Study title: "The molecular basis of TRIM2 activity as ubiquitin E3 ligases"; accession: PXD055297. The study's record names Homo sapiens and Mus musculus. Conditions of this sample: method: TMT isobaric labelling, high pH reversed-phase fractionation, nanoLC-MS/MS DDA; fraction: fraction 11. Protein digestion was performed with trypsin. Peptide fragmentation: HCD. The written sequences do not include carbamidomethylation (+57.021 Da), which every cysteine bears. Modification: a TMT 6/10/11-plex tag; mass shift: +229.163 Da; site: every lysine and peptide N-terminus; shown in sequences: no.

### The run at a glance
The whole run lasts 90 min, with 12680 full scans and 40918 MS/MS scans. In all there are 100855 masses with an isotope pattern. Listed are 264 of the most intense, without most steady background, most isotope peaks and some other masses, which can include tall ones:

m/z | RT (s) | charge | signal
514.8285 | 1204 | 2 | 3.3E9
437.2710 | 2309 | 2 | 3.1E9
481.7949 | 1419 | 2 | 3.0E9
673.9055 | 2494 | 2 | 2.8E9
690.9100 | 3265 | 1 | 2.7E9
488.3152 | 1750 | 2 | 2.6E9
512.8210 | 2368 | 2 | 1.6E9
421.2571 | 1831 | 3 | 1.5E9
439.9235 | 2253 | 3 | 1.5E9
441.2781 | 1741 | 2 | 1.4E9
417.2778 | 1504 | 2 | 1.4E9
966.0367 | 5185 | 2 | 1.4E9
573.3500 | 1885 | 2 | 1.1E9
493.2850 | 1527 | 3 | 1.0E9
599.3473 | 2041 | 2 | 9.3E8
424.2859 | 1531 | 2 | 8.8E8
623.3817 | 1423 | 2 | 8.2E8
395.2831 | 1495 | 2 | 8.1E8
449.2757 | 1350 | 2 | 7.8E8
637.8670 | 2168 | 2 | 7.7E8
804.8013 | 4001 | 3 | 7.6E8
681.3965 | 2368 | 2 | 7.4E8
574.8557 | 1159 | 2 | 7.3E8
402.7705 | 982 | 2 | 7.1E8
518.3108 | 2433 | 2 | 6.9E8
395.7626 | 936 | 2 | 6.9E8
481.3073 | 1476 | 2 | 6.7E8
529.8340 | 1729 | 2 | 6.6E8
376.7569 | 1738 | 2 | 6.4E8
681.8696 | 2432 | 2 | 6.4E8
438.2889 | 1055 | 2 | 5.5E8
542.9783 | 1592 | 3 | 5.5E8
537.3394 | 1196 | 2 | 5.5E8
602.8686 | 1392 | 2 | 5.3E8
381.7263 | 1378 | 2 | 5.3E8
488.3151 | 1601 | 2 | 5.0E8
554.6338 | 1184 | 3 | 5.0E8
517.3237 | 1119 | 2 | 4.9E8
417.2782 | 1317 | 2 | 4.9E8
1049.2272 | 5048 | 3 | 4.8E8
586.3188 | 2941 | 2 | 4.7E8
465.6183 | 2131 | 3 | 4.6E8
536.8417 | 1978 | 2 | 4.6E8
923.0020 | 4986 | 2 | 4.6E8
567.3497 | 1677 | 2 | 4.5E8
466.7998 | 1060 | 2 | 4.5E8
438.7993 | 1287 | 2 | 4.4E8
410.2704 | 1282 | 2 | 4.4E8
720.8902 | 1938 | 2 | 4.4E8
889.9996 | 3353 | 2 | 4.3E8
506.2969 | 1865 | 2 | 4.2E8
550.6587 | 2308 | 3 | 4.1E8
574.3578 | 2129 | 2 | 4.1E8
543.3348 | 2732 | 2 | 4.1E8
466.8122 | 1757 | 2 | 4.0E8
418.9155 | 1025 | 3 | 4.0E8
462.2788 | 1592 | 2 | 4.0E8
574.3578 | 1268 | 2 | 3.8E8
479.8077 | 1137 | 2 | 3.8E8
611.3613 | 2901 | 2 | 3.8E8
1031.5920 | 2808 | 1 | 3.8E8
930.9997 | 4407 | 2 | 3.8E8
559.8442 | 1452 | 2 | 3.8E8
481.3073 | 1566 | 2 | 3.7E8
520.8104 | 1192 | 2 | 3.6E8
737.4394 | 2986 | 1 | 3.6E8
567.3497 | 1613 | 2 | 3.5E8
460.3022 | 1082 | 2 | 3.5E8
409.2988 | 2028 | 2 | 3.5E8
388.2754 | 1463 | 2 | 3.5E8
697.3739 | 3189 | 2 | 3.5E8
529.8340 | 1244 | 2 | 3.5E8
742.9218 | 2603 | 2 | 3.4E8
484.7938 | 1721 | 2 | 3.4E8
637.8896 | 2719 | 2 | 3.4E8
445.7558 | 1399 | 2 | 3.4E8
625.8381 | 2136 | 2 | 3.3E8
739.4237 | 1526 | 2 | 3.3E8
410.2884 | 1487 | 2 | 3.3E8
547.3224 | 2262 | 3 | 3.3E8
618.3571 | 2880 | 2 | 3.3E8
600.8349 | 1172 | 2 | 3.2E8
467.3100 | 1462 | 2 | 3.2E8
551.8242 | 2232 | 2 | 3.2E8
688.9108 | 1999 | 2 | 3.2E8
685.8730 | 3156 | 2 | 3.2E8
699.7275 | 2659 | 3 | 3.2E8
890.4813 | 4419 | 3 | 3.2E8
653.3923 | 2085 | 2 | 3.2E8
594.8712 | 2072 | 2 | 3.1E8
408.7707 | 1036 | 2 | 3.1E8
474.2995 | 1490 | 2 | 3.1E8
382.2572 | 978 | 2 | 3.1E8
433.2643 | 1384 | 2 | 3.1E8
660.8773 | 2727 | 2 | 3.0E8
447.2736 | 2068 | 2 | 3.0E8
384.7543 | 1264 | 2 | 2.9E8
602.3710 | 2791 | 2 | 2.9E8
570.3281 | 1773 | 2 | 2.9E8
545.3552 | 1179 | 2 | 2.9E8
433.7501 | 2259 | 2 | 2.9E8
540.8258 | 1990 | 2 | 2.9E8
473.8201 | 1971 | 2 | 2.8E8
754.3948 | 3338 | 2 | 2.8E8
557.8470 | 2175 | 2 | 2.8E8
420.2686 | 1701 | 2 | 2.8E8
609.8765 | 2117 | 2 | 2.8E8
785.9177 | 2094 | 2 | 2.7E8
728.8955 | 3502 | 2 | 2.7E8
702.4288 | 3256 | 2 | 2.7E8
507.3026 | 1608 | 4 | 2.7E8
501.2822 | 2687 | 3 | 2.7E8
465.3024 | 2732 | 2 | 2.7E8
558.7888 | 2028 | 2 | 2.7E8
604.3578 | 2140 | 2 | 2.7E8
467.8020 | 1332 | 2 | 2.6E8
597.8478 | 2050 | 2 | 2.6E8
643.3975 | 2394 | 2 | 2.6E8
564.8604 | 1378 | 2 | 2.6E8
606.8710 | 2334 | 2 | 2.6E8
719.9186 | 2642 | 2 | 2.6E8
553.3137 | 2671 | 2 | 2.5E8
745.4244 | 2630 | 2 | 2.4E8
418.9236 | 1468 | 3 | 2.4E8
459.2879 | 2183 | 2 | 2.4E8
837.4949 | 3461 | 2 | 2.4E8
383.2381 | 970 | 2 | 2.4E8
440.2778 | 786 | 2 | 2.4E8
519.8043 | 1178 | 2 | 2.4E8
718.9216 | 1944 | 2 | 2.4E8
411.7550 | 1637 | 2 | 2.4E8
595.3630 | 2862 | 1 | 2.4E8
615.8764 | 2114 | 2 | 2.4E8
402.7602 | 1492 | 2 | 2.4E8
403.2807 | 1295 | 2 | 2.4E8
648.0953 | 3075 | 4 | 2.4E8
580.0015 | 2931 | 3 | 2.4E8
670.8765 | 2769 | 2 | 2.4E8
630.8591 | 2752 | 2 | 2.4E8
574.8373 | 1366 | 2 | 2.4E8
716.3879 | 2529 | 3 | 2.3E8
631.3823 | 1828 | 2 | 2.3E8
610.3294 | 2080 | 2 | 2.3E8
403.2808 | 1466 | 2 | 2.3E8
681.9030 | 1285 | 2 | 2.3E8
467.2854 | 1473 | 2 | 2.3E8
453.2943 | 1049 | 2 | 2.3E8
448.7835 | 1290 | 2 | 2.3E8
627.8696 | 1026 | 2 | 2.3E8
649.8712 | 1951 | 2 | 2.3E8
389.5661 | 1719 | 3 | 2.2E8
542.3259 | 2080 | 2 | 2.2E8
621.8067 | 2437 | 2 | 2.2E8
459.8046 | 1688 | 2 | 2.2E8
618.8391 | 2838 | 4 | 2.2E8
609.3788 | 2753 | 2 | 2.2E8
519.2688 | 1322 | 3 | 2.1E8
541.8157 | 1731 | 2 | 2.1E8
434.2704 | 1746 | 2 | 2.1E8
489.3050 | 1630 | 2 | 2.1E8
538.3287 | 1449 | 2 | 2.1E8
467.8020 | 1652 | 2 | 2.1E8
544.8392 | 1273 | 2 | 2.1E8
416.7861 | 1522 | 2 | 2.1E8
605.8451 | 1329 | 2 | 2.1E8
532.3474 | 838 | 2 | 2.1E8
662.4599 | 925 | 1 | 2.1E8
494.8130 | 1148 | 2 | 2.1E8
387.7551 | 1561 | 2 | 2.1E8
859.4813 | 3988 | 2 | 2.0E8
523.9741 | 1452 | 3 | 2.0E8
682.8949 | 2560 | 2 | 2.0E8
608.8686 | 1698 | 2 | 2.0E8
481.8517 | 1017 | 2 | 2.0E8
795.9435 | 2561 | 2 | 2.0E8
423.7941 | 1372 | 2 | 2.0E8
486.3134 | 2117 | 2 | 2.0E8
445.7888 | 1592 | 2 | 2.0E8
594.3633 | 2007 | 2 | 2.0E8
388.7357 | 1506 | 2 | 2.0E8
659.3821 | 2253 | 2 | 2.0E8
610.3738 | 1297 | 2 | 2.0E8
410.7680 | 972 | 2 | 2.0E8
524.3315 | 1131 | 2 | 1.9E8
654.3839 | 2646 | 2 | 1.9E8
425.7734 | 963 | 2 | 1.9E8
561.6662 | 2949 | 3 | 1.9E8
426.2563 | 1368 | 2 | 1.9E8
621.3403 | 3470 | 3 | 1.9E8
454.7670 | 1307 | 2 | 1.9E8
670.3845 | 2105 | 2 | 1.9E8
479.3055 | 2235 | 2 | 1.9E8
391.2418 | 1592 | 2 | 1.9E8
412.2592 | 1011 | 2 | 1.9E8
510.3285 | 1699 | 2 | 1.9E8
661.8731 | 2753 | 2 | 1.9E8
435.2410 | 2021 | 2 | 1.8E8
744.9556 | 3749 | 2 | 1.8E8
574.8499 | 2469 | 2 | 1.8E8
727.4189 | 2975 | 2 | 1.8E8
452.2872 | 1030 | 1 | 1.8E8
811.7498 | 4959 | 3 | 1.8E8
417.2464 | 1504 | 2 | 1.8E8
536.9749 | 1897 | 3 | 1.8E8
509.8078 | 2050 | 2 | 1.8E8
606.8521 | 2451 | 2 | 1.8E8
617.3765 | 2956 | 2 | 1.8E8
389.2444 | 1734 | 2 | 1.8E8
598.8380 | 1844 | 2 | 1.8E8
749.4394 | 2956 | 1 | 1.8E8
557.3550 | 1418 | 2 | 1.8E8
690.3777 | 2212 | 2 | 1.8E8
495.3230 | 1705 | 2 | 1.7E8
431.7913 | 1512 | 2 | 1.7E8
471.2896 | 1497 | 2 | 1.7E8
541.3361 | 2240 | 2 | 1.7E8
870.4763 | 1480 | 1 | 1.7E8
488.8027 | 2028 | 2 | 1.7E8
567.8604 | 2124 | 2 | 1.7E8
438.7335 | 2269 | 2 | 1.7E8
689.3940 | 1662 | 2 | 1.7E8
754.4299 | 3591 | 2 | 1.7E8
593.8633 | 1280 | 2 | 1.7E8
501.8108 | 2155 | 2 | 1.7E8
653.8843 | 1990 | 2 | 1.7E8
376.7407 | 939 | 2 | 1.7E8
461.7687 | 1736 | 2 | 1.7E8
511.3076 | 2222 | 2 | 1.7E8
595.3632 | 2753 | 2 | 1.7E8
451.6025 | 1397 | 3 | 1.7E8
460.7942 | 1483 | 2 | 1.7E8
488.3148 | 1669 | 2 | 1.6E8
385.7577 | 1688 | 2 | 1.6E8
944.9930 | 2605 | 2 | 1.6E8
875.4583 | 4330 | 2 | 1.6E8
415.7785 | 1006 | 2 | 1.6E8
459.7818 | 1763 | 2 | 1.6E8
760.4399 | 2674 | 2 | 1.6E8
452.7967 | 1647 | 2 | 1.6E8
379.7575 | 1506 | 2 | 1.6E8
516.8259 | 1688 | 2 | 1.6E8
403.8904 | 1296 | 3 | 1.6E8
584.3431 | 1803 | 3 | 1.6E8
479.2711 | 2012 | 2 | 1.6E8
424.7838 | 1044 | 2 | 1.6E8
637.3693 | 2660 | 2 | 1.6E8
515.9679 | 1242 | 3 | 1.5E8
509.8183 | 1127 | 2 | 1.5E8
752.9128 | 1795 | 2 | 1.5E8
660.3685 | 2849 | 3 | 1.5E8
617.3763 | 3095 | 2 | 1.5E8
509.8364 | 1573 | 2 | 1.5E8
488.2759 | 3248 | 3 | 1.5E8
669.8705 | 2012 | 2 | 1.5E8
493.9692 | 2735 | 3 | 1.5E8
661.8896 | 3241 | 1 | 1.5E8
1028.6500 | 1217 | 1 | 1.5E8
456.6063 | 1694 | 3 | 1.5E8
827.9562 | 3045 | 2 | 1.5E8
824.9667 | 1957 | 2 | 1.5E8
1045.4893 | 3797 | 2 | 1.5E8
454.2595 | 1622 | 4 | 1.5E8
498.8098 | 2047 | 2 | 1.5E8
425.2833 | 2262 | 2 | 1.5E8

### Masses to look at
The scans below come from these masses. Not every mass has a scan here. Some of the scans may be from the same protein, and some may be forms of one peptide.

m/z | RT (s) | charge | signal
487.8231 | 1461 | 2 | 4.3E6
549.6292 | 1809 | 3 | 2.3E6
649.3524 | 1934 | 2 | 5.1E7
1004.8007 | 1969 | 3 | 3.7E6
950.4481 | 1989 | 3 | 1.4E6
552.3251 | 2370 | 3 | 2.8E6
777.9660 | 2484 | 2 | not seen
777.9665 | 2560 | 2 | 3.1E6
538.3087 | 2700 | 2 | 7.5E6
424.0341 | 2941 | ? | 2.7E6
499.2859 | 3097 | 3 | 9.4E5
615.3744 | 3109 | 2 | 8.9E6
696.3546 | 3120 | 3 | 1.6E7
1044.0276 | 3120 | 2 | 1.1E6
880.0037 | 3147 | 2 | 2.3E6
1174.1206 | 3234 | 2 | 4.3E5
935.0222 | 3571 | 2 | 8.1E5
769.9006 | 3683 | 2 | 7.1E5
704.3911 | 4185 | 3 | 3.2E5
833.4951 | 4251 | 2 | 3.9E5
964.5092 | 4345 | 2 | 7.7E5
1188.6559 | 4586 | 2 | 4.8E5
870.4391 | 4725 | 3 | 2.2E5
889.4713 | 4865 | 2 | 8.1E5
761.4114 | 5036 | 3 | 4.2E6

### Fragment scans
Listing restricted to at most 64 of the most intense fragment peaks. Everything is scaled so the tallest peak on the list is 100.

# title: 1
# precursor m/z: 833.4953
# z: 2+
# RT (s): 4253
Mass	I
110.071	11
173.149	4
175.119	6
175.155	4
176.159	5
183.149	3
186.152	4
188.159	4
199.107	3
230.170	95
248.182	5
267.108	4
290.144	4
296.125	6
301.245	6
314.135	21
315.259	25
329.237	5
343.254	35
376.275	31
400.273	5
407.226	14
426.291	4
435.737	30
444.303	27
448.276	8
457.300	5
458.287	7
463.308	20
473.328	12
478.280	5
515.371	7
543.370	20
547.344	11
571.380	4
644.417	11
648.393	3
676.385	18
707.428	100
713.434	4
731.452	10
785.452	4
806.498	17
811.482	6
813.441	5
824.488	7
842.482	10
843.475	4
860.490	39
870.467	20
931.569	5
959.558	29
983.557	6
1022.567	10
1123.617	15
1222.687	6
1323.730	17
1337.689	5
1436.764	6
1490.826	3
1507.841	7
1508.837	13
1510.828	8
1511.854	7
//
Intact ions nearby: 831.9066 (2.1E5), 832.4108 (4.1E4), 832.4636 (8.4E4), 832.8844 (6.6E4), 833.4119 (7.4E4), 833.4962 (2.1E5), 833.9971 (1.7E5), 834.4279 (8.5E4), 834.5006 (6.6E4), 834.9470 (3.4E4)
Assigned peaks: y1 at 376.275, y2 at 463.308, y4 at 707.428, y5 at 806.498, y7 at 1022.567, y8 at 1123.617, y9 at 1222.687, y10 at 1323.730, b1 at 343.254, b2 at 444.303, b3 at 543.370, b4 at 644.417, b5 at 731.452, b6 at 860.490, b7 at 959.558, b2-18 at 426.291, b5-18 at 713.434, b6-18 at 842.482, a1 at 315.259, a3 at 515.371, a7 at 931.569, p-18(2+) at 824.488, tag ion at 230.170
Best candidate: ITVTSEVPFSK, 0.99

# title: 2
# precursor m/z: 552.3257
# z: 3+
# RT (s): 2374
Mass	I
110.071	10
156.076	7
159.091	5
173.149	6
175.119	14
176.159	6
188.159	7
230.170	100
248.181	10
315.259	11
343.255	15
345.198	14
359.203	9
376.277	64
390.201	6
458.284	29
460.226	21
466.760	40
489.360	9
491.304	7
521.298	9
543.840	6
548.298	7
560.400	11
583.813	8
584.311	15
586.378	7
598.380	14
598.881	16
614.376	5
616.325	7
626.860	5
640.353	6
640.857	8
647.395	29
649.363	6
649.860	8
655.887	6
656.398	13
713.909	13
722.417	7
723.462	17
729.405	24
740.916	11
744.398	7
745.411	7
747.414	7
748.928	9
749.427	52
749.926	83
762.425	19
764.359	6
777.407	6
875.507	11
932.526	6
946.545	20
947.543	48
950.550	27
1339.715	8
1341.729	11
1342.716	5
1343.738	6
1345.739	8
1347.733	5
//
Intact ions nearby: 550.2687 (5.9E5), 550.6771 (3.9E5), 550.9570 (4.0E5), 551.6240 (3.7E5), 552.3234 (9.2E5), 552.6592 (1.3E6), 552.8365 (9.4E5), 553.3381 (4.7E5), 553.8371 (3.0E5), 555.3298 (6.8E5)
Assigned peaks: y1 at 376.277, y2 at 489.360, y3 at 560.400, y4 at 723.462, y6(2+) at 598.380, y7(2+) at 655.887, b1 at 345.198, b2 at 460.226, b4(2+) at 466.760, b5(2+) at 548.298, b6(2+) at 583.813, b7(2+) at 640.353, tag ion at 230.170, y6(2+) 13C at 598.881, b7(2+) 13C at 640.857
Best candidate: DDKDYALK, 0.99

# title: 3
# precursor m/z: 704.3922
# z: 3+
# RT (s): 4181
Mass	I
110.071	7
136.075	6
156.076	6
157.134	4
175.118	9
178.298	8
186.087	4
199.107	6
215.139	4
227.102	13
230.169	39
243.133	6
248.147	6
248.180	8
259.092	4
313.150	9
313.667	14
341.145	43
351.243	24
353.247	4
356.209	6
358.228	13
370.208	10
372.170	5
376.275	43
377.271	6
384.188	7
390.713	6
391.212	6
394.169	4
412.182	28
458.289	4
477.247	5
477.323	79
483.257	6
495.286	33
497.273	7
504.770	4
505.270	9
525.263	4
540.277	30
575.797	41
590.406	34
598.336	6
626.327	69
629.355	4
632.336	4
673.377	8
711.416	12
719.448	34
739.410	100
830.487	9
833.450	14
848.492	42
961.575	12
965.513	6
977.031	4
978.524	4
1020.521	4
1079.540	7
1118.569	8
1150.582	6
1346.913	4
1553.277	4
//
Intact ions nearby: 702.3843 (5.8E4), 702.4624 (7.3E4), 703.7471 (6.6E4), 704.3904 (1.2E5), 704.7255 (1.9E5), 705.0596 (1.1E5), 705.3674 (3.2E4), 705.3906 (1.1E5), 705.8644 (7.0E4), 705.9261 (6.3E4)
Assigned peaks: y1 at 376.275, y2 at 477.323, y3 at 590.406, y4 at 719.448, y5 at 848.492, y6 at 961.575, b1 at 358.228, b2 at 495.286, b2(2+) at 248.147, b3 at 626.327, b3(2+) at 313.667, b4 at 739.410, b4(2+) at 370.208, b6 at 965.513, b6(2+) at 483.257, b7 at 1079.540, b7(2+) at 540.277, b8 at 1150.582, b8(2+) at 575.797, b9(2+) at 632.336, y5-18 at 830.487, a3 at 598.336, a4 at 711.416, internal NA at 186.087, internal PE-28 at 199.107, internal IT at 215.139, internal PE at 227.102, internal LE at 243.133, internal EE at 259.092, internal PEN at 341.145, internal PENA at 412.182, internal PENAL at 525.263, Imm-H at 110.071, tag ion at 230.169
Best candidate: QHMIPENALEEITK, 0.99

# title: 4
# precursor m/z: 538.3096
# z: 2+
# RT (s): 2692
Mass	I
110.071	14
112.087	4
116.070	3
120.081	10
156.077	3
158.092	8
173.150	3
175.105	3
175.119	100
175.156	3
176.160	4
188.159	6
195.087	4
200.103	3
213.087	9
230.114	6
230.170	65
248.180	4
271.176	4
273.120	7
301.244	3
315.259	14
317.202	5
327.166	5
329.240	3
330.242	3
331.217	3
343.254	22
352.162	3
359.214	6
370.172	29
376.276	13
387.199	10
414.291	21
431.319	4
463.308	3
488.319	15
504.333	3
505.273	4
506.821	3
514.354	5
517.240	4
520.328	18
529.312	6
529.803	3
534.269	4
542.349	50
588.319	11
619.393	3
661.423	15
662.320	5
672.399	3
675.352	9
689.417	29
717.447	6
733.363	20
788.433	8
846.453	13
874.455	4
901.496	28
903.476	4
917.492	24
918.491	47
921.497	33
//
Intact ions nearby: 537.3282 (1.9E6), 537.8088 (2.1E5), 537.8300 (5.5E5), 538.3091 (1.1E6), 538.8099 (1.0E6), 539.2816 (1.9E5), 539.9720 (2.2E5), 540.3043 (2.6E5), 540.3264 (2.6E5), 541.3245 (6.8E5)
Assigned peaks: y1 at 175.119, y3 at 387.199, y4 at 534.269, y5 at 662.320, y6 at 733.363, b1 at 343.254, b2 at 414.291, b3 at 542.349, b4 at 689.417, b6 at 901.496, y1-17 at 158.092, y2-17 at 273.120, y3-17 at 370.172, y4-17 at 517.240, a1 at 315.259, a3 at 514.354, a4 at 661.423, internal AQ at 200.103, internal PD at 213.087, Imm-R-17 at 112.087, Imm-F at 120.081, tag ion at 230.170
Best candidate: LAQFPDR, 0.75

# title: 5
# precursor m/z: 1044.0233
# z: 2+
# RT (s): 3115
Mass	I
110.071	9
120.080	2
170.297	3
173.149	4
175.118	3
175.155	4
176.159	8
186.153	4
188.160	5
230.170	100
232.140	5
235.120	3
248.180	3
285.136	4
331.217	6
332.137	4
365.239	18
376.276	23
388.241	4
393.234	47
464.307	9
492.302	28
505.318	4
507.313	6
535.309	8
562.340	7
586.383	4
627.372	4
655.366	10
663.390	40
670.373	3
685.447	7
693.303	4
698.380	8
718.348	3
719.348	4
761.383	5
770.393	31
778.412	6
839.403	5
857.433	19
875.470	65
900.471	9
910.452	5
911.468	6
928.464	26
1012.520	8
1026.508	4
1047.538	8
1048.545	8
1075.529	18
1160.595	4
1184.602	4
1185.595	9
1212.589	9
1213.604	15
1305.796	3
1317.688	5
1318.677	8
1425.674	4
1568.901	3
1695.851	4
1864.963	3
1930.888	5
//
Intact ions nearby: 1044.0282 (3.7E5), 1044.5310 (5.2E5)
Assigned peaks: y1 at 376.276, y2 at 505.318, y3 at 562.340, y4 at 663.390, y5 at 778.412, y6 at 875.470, y7 at 1012.520, b1 at 393.234, b2 at 492.302, b3 at 655.366, b4 at 770.393, b5 at 857.433, b6 at 928.464, b7 at 1075.529, b8 at 1212.589, y5-17 at 761.383, y9-17 at 1213.604, b6-18 at 910.452, a1 at 365.239, a2 at 464.307, a3 at 627.372, a6 at 900.471, a7 at 1047.538, a8 at 1184.602, internal HP at 235.120, internal FH at 285.136, Imm-H at 110.071, Imm-F at 120.080, tag ion at 230.170, a7 13C at 1048.545
Best candidate: YVYDSAFHPDTGEK, 0.99

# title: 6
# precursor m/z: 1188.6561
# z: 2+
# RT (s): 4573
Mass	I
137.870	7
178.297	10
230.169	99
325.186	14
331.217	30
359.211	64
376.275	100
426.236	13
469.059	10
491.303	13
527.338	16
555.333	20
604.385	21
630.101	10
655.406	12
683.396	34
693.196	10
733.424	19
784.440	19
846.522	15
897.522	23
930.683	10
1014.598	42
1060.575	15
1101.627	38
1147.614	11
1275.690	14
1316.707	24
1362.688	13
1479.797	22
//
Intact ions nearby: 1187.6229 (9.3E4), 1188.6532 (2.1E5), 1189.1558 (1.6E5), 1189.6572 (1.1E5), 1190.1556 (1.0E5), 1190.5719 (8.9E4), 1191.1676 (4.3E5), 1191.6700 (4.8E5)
Assigned peaks: y1 at 376.275, y2 at 491.303, y3 at 604.385, y4 at 733.424, y5 at 846.522, y7 at 1014.598, y8 at 1101.627, y10 at 1316.707, y11 at 1479.797, b1 at 359.211, b3 at 555.333, b4 at 683.396, b5 at 784.440, b6 at 897.522, b7 at 1060.575, b8 at 1147.614, b9 at 1275.690, b10 at 1362.688, a1 at 331.217, a3 at 527.338, internal PVQ at 325.186, internal PVQT at 426.236, tag ion at 230.169
Best candidate: EPVQTLYSQSPALELDK, 0.99

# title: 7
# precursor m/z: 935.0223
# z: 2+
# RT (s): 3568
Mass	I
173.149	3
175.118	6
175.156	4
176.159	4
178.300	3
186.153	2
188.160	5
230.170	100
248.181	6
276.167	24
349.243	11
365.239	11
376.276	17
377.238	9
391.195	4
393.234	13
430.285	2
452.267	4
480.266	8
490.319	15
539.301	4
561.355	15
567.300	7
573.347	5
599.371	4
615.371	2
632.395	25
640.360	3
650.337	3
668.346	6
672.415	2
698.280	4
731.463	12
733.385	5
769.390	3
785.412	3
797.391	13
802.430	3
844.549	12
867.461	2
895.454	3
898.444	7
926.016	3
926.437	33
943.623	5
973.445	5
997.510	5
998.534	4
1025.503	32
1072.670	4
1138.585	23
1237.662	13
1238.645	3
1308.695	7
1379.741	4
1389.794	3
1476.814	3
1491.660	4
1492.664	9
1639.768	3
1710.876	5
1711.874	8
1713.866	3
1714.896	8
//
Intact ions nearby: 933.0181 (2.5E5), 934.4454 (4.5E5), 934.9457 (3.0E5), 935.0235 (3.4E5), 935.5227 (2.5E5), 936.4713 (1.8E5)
Assigned peaks: y1 at 376.276, y2 at 490.319, y3 at 561.355, y4 at 632.395, y5 at 731.463, y6 at 844.549, y7 at 943.623, y8 at 1072.670, y11 at 1389.794, y12 at 1476.814, b1 at 393.234, b2 at 480.266, b3 at 567.300, b4 at 668.346, b5 at 797.391, b6 at 926.437, b7 at 1025.503, b8 at 1138.585, b9 at 1237.662, b10 at 1308.695, b11 at 1379.741, y4-17 at 615.371, b4-18 at 650.337, a1 at 365.239, a2 at 452.267, a3 at 539.301, a5 at 769.390, a6 at 898.444, a7 at 997.510, p-18(2+) at 926.016, tag ion at 230.170
Best candidate: YSSTEEVLVAANK, 0.99

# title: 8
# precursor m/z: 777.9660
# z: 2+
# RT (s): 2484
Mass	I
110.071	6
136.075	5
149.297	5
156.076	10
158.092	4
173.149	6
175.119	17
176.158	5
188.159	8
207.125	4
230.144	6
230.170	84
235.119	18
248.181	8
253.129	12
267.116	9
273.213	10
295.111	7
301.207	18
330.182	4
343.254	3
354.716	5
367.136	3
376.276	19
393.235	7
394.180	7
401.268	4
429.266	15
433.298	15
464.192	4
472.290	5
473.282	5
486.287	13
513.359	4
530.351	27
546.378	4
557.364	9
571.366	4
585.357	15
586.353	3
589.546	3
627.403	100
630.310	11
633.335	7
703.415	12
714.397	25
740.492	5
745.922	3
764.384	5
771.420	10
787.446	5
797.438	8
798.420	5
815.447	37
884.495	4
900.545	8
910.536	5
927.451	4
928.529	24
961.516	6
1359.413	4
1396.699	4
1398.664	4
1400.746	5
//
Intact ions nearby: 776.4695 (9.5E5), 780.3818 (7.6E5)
Assigned peaks: y1 at 376.276, y2 at 433.298, y3 at 530.351, y4 at 627.403, y5 at 740.492, b1 at 301.207, b2 at 429.266, b3 at 486.287, b4 at 585.357, b5 at 714.397, b6 at 815.447, b7 at 928.529, b6-18 at 797.438, b6-17 at 798.420, a1 at 273.213, a2 at 401.268, a4 at 557.364, tag ion at 230.170
Best candidate: AQGVETLPPGK, 0.99

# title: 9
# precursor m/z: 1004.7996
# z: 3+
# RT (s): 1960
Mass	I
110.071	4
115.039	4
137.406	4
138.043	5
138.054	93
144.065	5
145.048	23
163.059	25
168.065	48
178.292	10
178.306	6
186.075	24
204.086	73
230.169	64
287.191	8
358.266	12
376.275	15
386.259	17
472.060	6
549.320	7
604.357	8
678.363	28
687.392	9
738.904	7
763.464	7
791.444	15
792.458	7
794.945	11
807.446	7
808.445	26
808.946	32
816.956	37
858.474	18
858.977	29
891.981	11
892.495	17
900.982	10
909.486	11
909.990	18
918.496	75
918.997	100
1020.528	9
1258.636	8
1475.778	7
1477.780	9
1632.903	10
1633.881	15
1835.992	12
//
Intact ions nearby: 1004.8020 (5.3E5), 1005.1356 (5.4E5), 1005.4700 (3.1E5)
Assigned peaks: y1 at 376.275, y3 at 604.357, b1 at 287.191, b2 at 386.259, b3 at 549.320, b4 at 678.363, b5 at 791.444, b6 at 892.495, a2 at 358.266, HexNAc fragment at 138.054, HexNAc fragment at 144.065, HexNAc-2H2O at 168.065, HexNAc-H2O at 186.075, HexNAc at 204.086, Y0(2+) at 816.956, Y1(2+) at 918.496, Y0 at 1632.903, Y1 at 1835.992, Imm-H at 110.071, tag ion at 230.169, Y1(2+) 13C at 918.997
Best candidate: GVYELTHNN[Glycan:HexNAc2Hex6]K picked at isotope +1, 0.90

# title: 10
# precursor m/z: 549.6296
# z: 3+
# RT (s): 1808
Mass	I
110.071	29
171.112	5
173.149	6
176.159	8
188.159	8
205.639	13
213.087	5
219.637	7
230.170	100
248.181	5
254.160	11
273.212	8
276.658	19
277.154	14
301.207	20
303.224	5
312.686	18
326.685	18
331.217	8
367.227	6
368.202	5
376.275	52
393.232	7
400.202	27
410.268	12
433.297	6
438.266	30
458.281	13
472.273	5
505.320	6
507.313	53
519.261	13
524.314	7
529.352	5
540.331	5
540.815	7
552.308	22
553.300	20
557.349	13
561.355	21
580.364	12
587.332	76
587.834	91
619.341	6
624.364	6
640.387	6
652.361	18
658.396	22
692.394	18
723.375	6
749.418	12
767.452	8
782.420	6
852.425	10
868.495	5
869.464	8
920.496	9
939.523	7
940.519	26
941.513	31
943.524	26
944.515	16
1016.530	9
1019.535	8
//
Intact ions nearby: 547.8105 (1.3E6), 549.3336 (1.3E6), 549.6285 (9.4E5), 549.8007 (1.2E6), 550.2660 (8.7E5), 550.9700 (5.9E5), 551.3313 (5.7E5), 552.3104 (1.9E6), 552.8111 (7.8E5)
Assigned peaks: y1 at 376.275, y2 at 507.313, y2(2+) at 254.160, y4 at 692.394, y5 at 852.425, b2 at 458.281, b3 at 557.349, b4 at 658.396, b4-18 at 640.387, a3 at 529.352, Imm-H at 110.071, tag ion at 230.170
Best candidate: VEVTHCGQMK, 0.99

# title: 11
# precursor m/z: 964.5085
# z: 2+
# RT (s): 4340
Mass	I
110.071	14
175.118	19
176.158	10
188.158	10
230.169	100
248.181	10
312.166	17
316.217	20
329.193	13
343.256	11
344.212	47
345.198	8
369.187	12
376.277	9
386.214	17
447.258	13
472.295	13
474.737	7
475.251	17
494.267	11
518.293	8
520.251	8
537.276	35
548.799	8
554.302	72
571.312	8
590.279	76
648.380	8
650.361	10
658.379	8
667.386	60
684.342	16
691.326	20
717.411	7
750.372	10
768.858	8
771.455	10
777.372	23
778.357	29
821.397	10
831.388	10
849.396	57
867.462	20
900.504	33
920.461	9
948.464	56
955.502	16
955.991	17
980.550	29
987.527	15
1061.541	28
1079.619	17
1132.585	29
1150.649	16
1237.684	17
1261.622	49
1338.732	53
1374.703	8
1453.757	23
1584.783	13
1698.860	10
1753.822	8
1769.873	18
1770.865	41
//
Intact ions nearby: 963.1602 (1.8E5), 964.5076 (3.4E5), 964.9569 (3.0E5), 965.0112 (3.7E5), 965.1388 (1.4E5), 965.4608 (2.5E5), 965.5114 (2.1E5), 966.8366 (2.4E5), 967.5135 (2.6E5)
Assigned peaks: y1 at 175.118, y3 at 329.193, y4 at 386.214, y6 at 554.302, y7 at 667.386, y9 at 867.462, y10 at 980.550, y11 at 1079.619, y12 at 1150.649, y13 at 1237.684, y14 at 1338.732, y15 at 1453.757, y16 at 1584.783, b1 at 344.212, b2 at 475.251, b3 at 590.279, b4 at 691.326, b5 at 778.357, b6 at 849.396, b7 at 948.464, b8 at 1061.541, b9 at 1132.585, b10 at 1261.622, b11 at 1374.703, y3-17 at 312.166, y4-17 at 369.187, y6-17 at 537.276, y7-17 at 650.361, b6-18 at 831.388, a1 at 316.217, a2 at 447.258, a6 at 821.397, a7 at 920.461, p-18(2+) at 955.502, p-17(2+) at 955.991, tag ion at 230.169
Best candidate: NMDTSAVLAEIPAGPGR, 0.99

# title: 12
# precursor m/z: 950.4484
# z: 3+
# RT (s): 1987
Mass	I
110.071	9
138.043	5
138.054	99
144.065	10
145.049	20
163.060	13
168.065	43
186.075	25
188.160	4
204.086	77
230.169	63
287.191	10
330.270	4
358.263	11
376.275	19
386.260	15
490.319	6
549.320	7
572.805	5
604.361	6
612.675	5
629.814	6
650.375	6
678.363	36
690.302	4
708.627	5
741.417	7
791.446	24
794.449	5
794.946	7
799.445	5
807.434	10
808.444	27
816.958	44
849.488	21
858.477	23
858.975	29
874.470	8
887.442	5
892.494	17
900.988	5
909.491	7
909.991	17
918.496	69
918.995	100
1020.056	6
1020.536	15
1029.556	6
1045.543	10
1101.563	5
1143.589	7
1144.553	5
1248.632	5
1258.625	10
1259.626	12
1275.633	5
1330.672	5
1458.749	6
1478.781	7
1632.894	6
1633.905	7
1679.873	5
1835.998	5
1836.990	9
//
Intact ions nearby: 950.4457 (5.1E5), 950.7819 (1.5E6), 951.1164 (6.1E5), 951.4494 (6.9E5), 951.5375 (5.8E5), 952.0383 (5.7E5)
Assigned peaks: y1 at 376.275, y2 at 490.319, y3 at 604.361, y4 at 741.417, b1 at 287.191, b2 at 386.260, b3 at 549.320, b4 at 678.363, b5 at 791.446, b6 at 892.494, b7 at 1029.556, b8 at 1143.589, a2 at 358.263, HexNAc fragment at 138.054, HexNAc fragment at 144.065, HexNAc-2H2O at 168.065, HexNAc-H2O at 186.075, HexNAc at 204.086, Y1(3+) at 612.675, Y0(2+) at 816.958, Y1(2+) at 918.496, Y0 at 1632.894, Y1 at 1835.998, Imm-H at 110.071, tag ion at 230.169, Y1(2+) 13C at 918.995, Y0 13C at 1633.905, Y1 13C at 1836.990
Best candidate: GVYELTHNN[Glycan:HexNAc2Hex5]K, 0.90

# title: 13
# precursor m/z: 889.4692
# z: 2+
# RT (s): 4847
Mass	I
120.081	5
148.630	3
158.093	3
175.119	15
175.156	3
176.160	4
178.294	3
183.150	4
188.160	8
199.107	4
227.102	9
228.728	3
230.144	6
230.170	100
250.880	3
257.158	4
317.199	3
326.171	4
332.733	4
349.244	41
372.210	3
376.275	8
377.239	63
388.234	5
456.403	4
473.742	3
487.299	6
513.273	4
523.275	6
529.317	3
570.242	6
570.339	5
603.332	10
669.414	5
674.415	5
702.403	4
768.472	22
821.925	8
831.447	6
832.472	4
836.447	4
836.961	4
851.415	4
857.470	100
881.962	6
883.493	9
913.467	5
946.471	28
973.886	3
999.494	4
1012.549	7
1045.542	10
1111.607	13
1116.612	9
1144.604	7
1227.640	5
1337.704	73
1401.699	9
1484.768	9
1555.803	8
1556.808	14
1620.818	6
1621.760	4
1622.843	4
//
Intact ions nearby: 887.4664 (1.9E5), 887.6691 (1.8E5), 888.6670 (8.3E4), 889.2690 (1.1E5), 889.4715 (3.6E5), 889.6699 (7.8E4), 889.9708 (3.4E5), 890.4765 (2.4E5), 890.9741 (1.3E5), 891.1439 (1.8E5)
Assigned peaks: y1 at 175.119, y3 at 388.234, y4 at 487.299, y7 at 832.472, y12 at 1401.699, b1 at 377.239, b3 at 603.332, b4 at 702.403, b5 at 831.447, b6 at 946.471, b7 at 1045.542, b8 at 1144.604, y1-17 at 158.093, y2-17 at 257.158, y5-64 at 570.339, y7-64 at 768.472, y8-64 at 883.493, y9-64 at 1012.549, y10-64 at 1111.607, y12-64 at 1337.704, b9-64 at 1227.640, a1 at 349.244, a8 at 1116.612, p-64(2+) at 857.470, internal PEV at 326.171, internal PEVED at 570.242, Imm-F at 120.081, tag ion at 230.170
Best candidate: FPEVEDVVM[Oxidation]VNVR, 0.99

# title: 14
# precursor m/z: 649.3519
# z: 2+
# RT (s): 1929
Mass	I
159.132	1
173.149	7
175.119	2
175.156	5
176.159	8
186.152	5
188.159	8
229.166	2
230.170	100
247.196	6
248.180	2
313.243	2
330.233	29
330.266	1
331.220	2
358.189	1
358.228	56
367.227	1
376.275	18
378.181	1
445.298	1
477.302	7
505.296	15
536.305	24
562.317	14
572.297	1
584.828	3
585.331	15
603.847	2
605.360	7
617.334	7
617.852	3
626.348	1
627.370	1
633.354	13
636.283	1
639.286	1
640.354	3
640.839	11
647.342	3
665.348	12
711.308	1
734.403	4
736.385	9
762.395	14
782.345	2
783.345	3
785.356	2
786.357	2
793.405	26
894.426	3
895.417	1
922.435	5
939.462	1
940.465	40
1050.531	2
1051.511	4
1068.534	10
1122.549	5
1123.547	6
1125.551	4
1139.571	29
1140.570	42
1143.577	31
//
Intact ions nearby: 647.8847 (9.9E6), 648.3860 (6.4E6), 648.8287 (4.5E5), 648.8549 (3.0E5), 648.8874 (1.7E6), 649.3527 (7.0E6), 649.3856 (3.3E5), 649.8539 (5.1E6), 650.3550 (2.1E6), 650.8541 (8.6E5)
Assigned peaks: y1 at 376.275, y2 at 536.305, y3 at 665.348, y4 at 736.385, y5 at 793.405, y6 at 940.465, b1 at 358.228, b2 at 505.296, b3 at 562.317, b4 at 633.354, b5 at 762.395, b6 at 922.435, y3-18 at 647.342, a1 at 330.233, a2 at 477.302, a4 at 605.360, a5 at 734.403, p-17(2+) at 640.839, tag ion at 230.170
Best candidate: QFGAECK, 0.99

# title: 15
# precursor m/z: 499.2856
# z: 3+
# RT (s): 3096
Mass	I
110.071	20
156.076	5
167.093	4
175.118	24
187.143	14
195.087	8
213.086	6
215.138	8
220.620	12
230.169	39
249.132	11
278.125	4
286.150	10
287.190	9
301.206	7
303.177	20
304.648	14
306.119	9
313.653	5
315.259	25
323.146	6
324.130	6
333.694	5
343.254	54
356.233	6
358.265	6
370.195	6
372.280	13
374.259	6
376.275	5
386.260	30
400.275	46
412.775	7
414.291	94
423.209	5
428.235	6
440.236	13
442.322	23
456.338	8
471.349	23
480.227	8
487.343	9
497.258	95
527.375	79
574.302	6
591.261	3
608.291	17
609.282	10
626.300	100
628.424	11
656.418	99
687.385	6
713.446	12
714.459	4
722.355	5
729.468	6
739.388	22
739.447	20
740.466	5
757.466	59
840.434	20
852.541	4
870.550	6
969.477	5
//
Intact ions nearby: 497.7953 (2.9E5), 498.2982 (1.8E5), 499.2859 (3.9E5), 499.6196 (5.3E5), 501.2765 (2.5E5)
Assigned peaks: y1 at 175.118, y2 at 303.177, y3 at 440.236, y3(2+) at 220.620, y4 at 497.258, y4(2+) at 249.132, y5 at 626.300, y5(2+) at 313.653, y6 at 739.388, y6(2+) at 370.195, y7 at 840.434, y8 at 969.477, b1 at 343.254, b2 at 414.291, b3 at 527.375, b4 at 656.418, b5 at 757.466, b6 at 870.550, y2-17 at 286.150, y3-17 at 423.209, y4-17 at 480.227, y5-18 at 608.291, y5-18(2+) at 304.648, y6-17 at 722.355, b6-18 at 852.541, a1 at 315.259, a4 at 628.424, a5 at 729.468, internal GH-28 at 167.093, internal TL-28 at 187.143, internal GH at 195.087, internal TL at 215.138, internal EGH-18 at 306.119, internal GHQ at 323.146, internal EGH at 324.130, Imm-H at 110.071, tag ion at 230.169
Best candidate: IALETLEGHQR, 0.99

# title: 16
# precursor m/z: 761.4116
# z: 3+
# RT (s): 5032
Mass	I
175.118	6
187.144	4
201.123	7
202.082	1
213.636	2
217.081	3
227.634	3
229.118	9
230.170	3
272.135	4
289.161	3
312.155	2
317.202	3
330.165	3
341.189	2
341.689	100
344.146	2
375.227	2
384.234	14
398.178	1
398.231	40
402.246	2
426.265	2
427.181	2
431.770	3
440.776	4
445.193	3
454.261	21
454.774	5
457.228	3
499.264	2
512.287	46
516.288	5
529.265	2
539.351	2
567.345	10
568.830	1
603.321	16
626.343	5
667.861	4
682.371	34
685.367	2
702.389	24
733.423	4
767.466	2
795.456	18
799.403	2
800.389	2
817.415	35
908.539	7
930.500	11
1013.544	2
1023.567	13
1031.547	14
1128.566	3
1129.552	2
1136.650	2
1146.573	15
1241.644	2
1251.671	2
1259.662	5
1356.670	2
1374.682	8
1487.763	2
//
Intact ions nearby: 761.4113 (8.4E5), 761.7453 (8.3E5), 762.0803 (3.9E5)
Assigned peaks: y1 at 175.118, y2 at 289.161, y3 at 402.246, y4 at 516.288, y5 at 603.321, y6 at 702.389, y7 at 817.415, y8 at 930.500, y9 at 1031.547, y10 at 1146.573, y11 at 1259.662, y12 at 1374.682, y13 at 1487.763, b1 at 317.202, b2 at 454.261, b2(2+) at 227.634, b3 at 567.345, b4 at 682.371, b4(2+) at 341.689, b5 at 795.456, b5(2+) at 398.231, b6 at 908.539, b6(2+) at 454.774, b7 at 1023.567, b7(2+) at 512.287, b8 at 1136.650, b8(2+) at 568.830, b9 at 1251.671, b9(2+) at 626.343, y2-17 at 272.135, y3-18 at 384.234, y4-17 at 499.264, y6-17 at 685.367, y7-18 at 799.403, y7-17 at 800.389, y9-18 at 1013.544, y10-18 at 1128.566, y10-17 at 1129.552, y11-18 at 1241.644, y12-18 at 1356.670, b10-18(2+) at 667.861, a2 at 426.265, a3 at 539.351, a5 at 767.466, internal ID-28 at 201.123, internal SN at 202.082, internal DT at 217.081, internal ID at 229.118, internal LDT-18 at 312.155, internal LDT at 330.165, internal DLD at 344.146, internal DLDT at 445.193, internal DLID at 457.228, tag ion at 230.170
Best candidate: SHIDLIDLDTIDVSNLNR, 0.99

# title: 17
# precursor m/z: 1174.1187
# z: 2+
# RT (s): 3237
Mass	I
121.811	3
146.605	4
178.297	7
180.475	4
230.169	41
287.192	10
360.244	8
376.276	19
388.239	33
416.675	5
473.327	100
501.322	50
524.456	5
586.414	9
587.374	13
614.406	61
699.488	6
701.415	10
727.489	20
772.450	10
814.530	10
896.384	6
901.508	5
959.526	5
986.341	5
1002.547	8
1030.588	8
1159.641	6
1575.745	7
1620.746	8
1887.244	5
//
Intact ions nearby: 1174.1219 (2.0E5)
Assigned peaks: y1 at 376.276, y2 at 473.327, y3 at 587.374, y4 at 701.415, y5 at 772.450, y7 at 1002.547, y13 at 1620.746, b1 at 287.192, b2 at 388.239, b3 at 501.322, b4 at 614.406, b5 at 727.489, b6 at 814.530, b8 at 1030.588, b9 at 1159.641, a2 at 360.244, a4 at 586.414, tag ion at 230.169
Best candidate: GTILISSEEGETEANNPK, 0.99

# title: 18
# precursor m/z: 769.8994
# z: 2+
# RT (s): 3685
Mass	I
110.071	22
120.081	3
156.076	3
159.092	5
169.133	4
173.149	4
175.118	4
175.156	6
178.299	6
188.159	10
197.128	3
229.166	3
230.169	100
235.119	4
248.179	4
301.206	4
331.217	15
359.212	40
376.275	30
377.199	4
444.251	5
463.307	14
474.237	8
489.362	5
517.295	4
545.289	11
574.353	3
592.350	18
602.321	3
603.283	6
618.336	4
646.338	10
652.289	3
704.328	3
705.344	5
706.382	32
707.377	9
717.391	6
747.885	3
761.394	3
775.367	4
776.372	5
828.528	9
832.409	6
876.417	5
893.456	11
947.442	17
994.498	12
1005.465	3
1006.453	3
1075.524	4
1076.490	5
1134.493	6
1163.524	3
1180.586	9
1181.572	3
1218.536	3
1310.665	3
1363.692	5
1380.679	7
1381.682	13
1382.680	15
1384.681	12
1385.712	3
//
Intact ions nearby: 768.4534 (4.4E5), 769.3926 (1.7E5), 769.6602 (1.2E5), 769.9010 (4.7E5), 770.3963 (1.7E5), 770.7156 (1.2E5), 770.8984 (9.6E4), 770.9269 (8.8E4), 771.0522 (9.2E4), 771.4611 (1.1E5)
Assigned peaks: y1 at 376.275, y2 at 463.307, y3 at 592.350, y4 at 707.377, y5 at 893.456, y6 at 994.498, y7 at 1180.586, b1 at 359.212, b2 at 545.289, b3 at 646.338, b4 at 832.409, b5 at 947.442, b6 at 1076.490, b7 at 1163.524, a1 at 331.217, a2 at 517.295, a3 at 618.336, Imm-W at 159.092, tag ion at 230.169
Best candidate: EWTWDESK, 0.99

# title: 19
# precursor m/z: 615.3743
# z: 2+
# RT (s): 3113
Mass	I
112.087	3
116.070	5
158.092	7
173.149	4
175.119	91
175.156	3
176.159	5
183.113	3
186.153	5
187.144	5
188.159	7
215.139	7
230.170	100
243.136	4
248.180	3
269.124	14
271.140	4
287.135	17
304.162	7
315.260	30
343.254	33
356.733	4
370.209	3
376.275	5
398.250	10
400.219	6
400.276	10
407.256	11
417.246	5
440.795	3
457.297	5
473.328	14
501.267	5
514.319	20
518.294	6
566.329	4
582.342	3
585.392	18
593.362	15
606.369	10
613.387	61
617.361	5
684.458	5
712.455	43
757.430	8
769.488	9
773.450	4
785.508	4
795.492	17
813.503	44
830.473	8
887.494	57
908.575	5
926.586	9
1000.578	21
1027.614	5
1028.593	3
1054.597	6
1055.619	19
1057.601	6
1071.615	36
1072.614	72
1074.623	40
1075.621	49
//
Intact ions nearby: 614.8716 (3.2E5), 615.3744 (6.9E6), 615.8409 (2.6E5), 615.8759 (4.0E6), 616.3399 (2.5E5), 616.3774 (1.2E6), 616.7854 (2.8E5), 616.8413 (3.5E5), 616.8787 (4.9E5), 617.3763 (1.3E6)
Assigned peaks: y1 at 175.119, y2 at 304.162, y3 at 417.246, y4 at 518.294, y5 at 617.361, y7 at 773.450, y8 at 830.473, y9 at 887.494, b1 at 343.254, b2 at 400.276, b3 at 457.297, b4 at 514.319, b5 at 613.387, b6 at 712.455, b7 at 813.503, b8 at 926.586, y1-17 at 158.092, y2-17 at 287.135, y3-17 at 400.219, y4-17 at 501.267, b7-18 at 795.492, b8-18 at 908.575, a1 at 315.260, a5 at 585.392, a6 at 684.458, a7 at 785.508, p-18(2+) at 606.369, internal TI-28 at 187.144, internal TI at 215.139, internal IE at 243.136, internal GGGV at 271.140, Imm-R-17 at 112.087, tag ion at 230.170
Best candidate: LGGGVVTIER, 0.99

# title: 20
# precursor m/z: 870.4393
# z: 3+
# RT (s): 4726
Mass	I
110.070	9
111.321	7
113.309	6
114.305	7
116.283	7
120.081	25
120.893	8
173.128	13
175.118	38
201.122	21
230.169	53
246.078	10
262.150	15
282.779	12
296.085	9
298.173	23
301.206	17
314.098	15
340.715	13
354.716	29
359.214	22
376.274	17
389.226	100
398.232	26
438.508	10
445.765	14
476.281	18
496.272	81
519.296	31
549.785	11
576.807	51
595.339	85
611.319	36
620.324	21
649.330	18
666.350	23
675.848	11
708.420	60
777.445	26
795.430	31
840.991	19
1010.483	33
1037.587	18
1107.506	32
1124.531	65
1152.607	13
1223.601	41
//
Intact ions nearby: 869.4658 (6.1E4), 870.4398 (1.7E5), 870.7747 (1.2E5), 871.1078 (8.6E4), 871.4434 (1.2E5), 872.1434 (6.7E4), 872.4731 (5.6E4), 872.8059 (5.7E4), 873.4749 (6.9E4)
Assigned peaks: y1 at 175.118, y2 at 262.150, y4 at 476.281, y5 at 666.350, y8 at 1010.483, y9 at 1124.531, y10 at 1223.601, b1 at 359.214, b2 at 496.272, b3 at 595.339, b3(2+) at 298.173, b4 at 708.420, b4(2+) at 354.716, b5(2+) at 398.232, b7 at 1037.587, b7(2+) at 519.296, b8 at 1152.607, b8(2+) at 576.807, b9(2+) at 620.324, y5-17 at 649.330, y9-17 at 1107.506, b5-18 at 777.445, b5-18(2+) at 389.226, b6-18(2+) at 445.765, b9-18(2+) at 611.319, internal IS-28 at 173.128, internal IS at 201.122, Imm-H at 110.070, Imm-F at 120.081, tag ion at 230.169
Best candidate: EHVISIEDSFVNSQEW[Trp->Kynurenin]TLSR, 0.90

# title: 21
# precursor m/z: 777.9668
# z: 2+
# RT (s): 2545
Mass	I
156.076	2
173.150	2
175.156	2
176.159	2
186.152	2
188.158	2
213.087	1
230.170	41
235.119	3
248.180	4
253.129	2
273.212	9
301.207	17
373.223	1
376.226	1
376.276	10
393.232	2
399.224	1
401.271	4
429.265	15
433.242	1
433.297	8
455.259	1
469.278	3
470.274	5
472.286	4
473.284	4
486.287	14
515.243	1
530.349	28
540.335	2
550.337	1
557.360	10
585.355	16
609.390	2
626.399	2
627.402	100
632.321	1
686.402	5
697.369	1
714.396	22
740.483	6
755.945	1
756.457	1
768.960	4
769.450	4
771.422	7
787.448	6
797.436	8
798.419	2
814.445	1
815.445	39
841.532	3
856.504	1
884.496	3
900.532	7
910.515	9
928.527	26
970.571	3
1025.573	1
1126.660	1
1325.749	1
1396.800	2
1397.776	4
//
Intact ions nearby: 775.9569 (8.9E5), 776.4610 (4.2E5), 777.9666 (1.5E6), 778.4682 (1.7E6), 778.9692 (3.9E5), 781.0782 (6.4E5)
Same precursor as scan 8. Shared peaks include scan 8's b5, b6, b7, y1, y2, y3, y4 and y5.
Assigned peaks: y1 at 376.276, y2 at 433.297, y3 at 530.349, y4 at 627.402, y5 at 740.483, y6 at 841.532, y7 at 970.571, y9 at 1126.660, b1 at 301.207, b2 at 429.265, b3 at 486.287, b4 at 585.355, b5 at 714.396, b6 at 815.445, b7 at 928.527, b8 at 1025.573, y4-18 at 609.390, b5-17 at 697.369, b6-18 at 797.436, b6-17 at 798.419, b7-18 at 910.515, a1 at 273.212, a2 at 401.271, a4 at 557.360, a5 at 686.402, a6 at 787.448, a7 at 900.532, p-18(2+) at 768.960, p-17(2+) at 769.450, tag ion at 230.170
Best candidate: AQGVETLPPGK, 0.99

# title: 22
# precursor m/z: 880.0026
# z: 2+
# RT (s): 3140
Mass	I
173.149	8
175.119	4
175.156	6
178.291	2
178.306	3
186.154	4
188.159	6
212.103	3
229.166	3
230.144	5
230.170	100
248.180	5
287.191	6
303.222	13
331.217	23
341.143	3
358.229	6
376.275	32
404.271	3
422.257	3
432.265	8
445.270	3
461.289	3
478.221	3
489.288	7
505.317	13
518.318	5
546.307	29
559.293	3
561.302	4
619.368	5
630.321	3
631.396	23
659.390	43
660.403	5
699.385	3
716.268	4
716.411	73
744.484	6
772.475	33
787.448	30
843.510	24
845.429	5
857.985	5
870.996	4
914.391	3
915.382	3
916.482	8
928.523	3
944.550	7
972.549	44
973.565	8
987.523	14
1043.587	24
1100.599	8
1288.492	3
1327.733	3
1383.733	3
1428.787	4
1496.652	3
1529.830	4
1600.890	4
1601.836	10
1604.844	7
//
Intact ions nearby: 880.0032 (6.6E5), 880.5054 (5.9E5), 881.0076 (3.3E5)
Assigned peaks: y1 at 376.275, y2 at 505.317, y4 at 716.411, y5 at 787.448, y6 at 916.482, y7 at 987.523, y8 at 1100.599, y11 at 1327.733, y12 at 1428.787, b1 at 331.217, b2 at 432.265, b3 at 489.288, b4 at 546.307, b5 at 659.390, b6 at 772.475, b7 at 843.510, b8 at 972.549, b9 at 1043.587, b12 at 1383.733, y4-17 at 699.385, a1 at 303.222, a2 at 404.271, a3 at 461.289, a5 at 631.396, a6 at 744.484, p-18(2+) at 870.996, internal PN at 212.103, internal PNE at 341.143, tag ion at 230.170
Best candidate: TTGGLLAEAPNEK, 0.99

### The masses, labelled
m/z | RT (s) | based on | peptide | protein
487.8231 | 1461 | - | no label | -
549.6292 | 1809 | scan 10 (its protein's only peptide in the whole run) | VEVTHCGQMK | Ago1 (or a close relative) (rests on one peptide)
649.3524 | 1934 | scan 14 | QFGAECK | Ptn
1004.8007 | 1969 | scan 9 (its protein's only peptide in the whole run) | GVYELTHNN[Glycan:HexNAc2Hex6]K picked at isotope +1 | Dpy19l4 (rests on one peptide)
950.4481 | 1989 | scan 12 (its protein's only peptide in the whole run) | GVYELTHNN[Glycan:HexNAc2Hex5]K | Dpy19l4 (rests on one peptide)
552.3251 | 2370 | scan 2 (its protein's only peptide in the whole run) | DDKDYALK | Cdk8 (rests on one peptide)
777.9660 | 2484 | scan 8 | AQGVETLPPGK | Galnt2
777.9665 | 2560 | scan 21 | AQGVETLPPGK | Galnt2
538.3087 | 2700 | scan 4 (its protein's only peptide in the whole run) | LAQFPDR (uncertain) | Sec22a, if the peptide is right (rests on one peptide)
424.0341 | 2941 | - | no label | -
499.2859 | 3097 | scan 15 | IALETLEGHQR | Flot1
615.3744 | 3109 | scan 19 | LGGGVVTIER | Rpl22
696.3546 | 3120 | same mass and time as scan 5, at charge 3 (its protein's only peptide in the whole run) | YVYDSAFHPDTGEK | Sfxn3 (rests on one peptide)
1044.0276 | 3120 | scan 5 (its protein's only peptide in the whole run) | YVYDSAFHPDTGEK | Sfxn3 (rests on one peptide)
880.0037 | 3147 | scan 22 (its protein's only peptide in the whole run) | TTGGLLAEAPNEK | Nop53 (rests on one peptide)
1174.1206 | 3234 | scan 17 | GTILISSEEGETEANNPK | Uba2
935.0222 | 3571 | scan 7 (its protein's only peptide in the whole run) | YSSTEEVLVAANK | Itga1 (rests on one peptide)
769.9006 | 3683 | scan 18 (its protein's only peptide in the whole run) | EWTWDESK | Nos1ap (rests on one peptide)
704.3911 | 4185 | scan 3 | QHMIPENALEEITK | Nrbp1
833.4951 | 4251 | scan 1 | ITVTSEVPFSK | Rpl22
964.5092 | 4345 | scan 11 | NMDTSAVLAEIPAGPGR | Nrbp1
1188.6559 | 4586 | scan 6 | EPVQTLYSQSPALELDK | Nrbp1
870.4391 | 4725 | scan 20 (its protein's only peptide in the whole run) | EHVISIEDSFVNSQEW[Trp->Kynurenin]TLSR | Agap3 (rests on one peptide)
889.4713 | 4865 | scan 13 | FPEVEDVVM[Oxidation]VNVR | Eif2s1
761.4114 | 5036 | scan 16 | SHIDLIDLDTIDVSNLNR | Uba2

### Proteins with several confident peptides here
- Scans 1 and 19: 2 peptides of Large ribosomal subunit protein eL22 (Rpl22, P67984). These scans cover residues 56-65 and 70-80 of its 128 residues.
- Scans 3, 6 and 11: 3 peptides of Nuclear receptor-binding protein (Nrbp1, Q99J45). These scans cover residues 345-392 of its 535 residues.
- Scans 16 and 17: 2 peptides of SUMO-activating enzyme subunit 2 (Uba2, Q9Z1F9). These scans cover residues 42-59 and 485-502 of its 638 residues.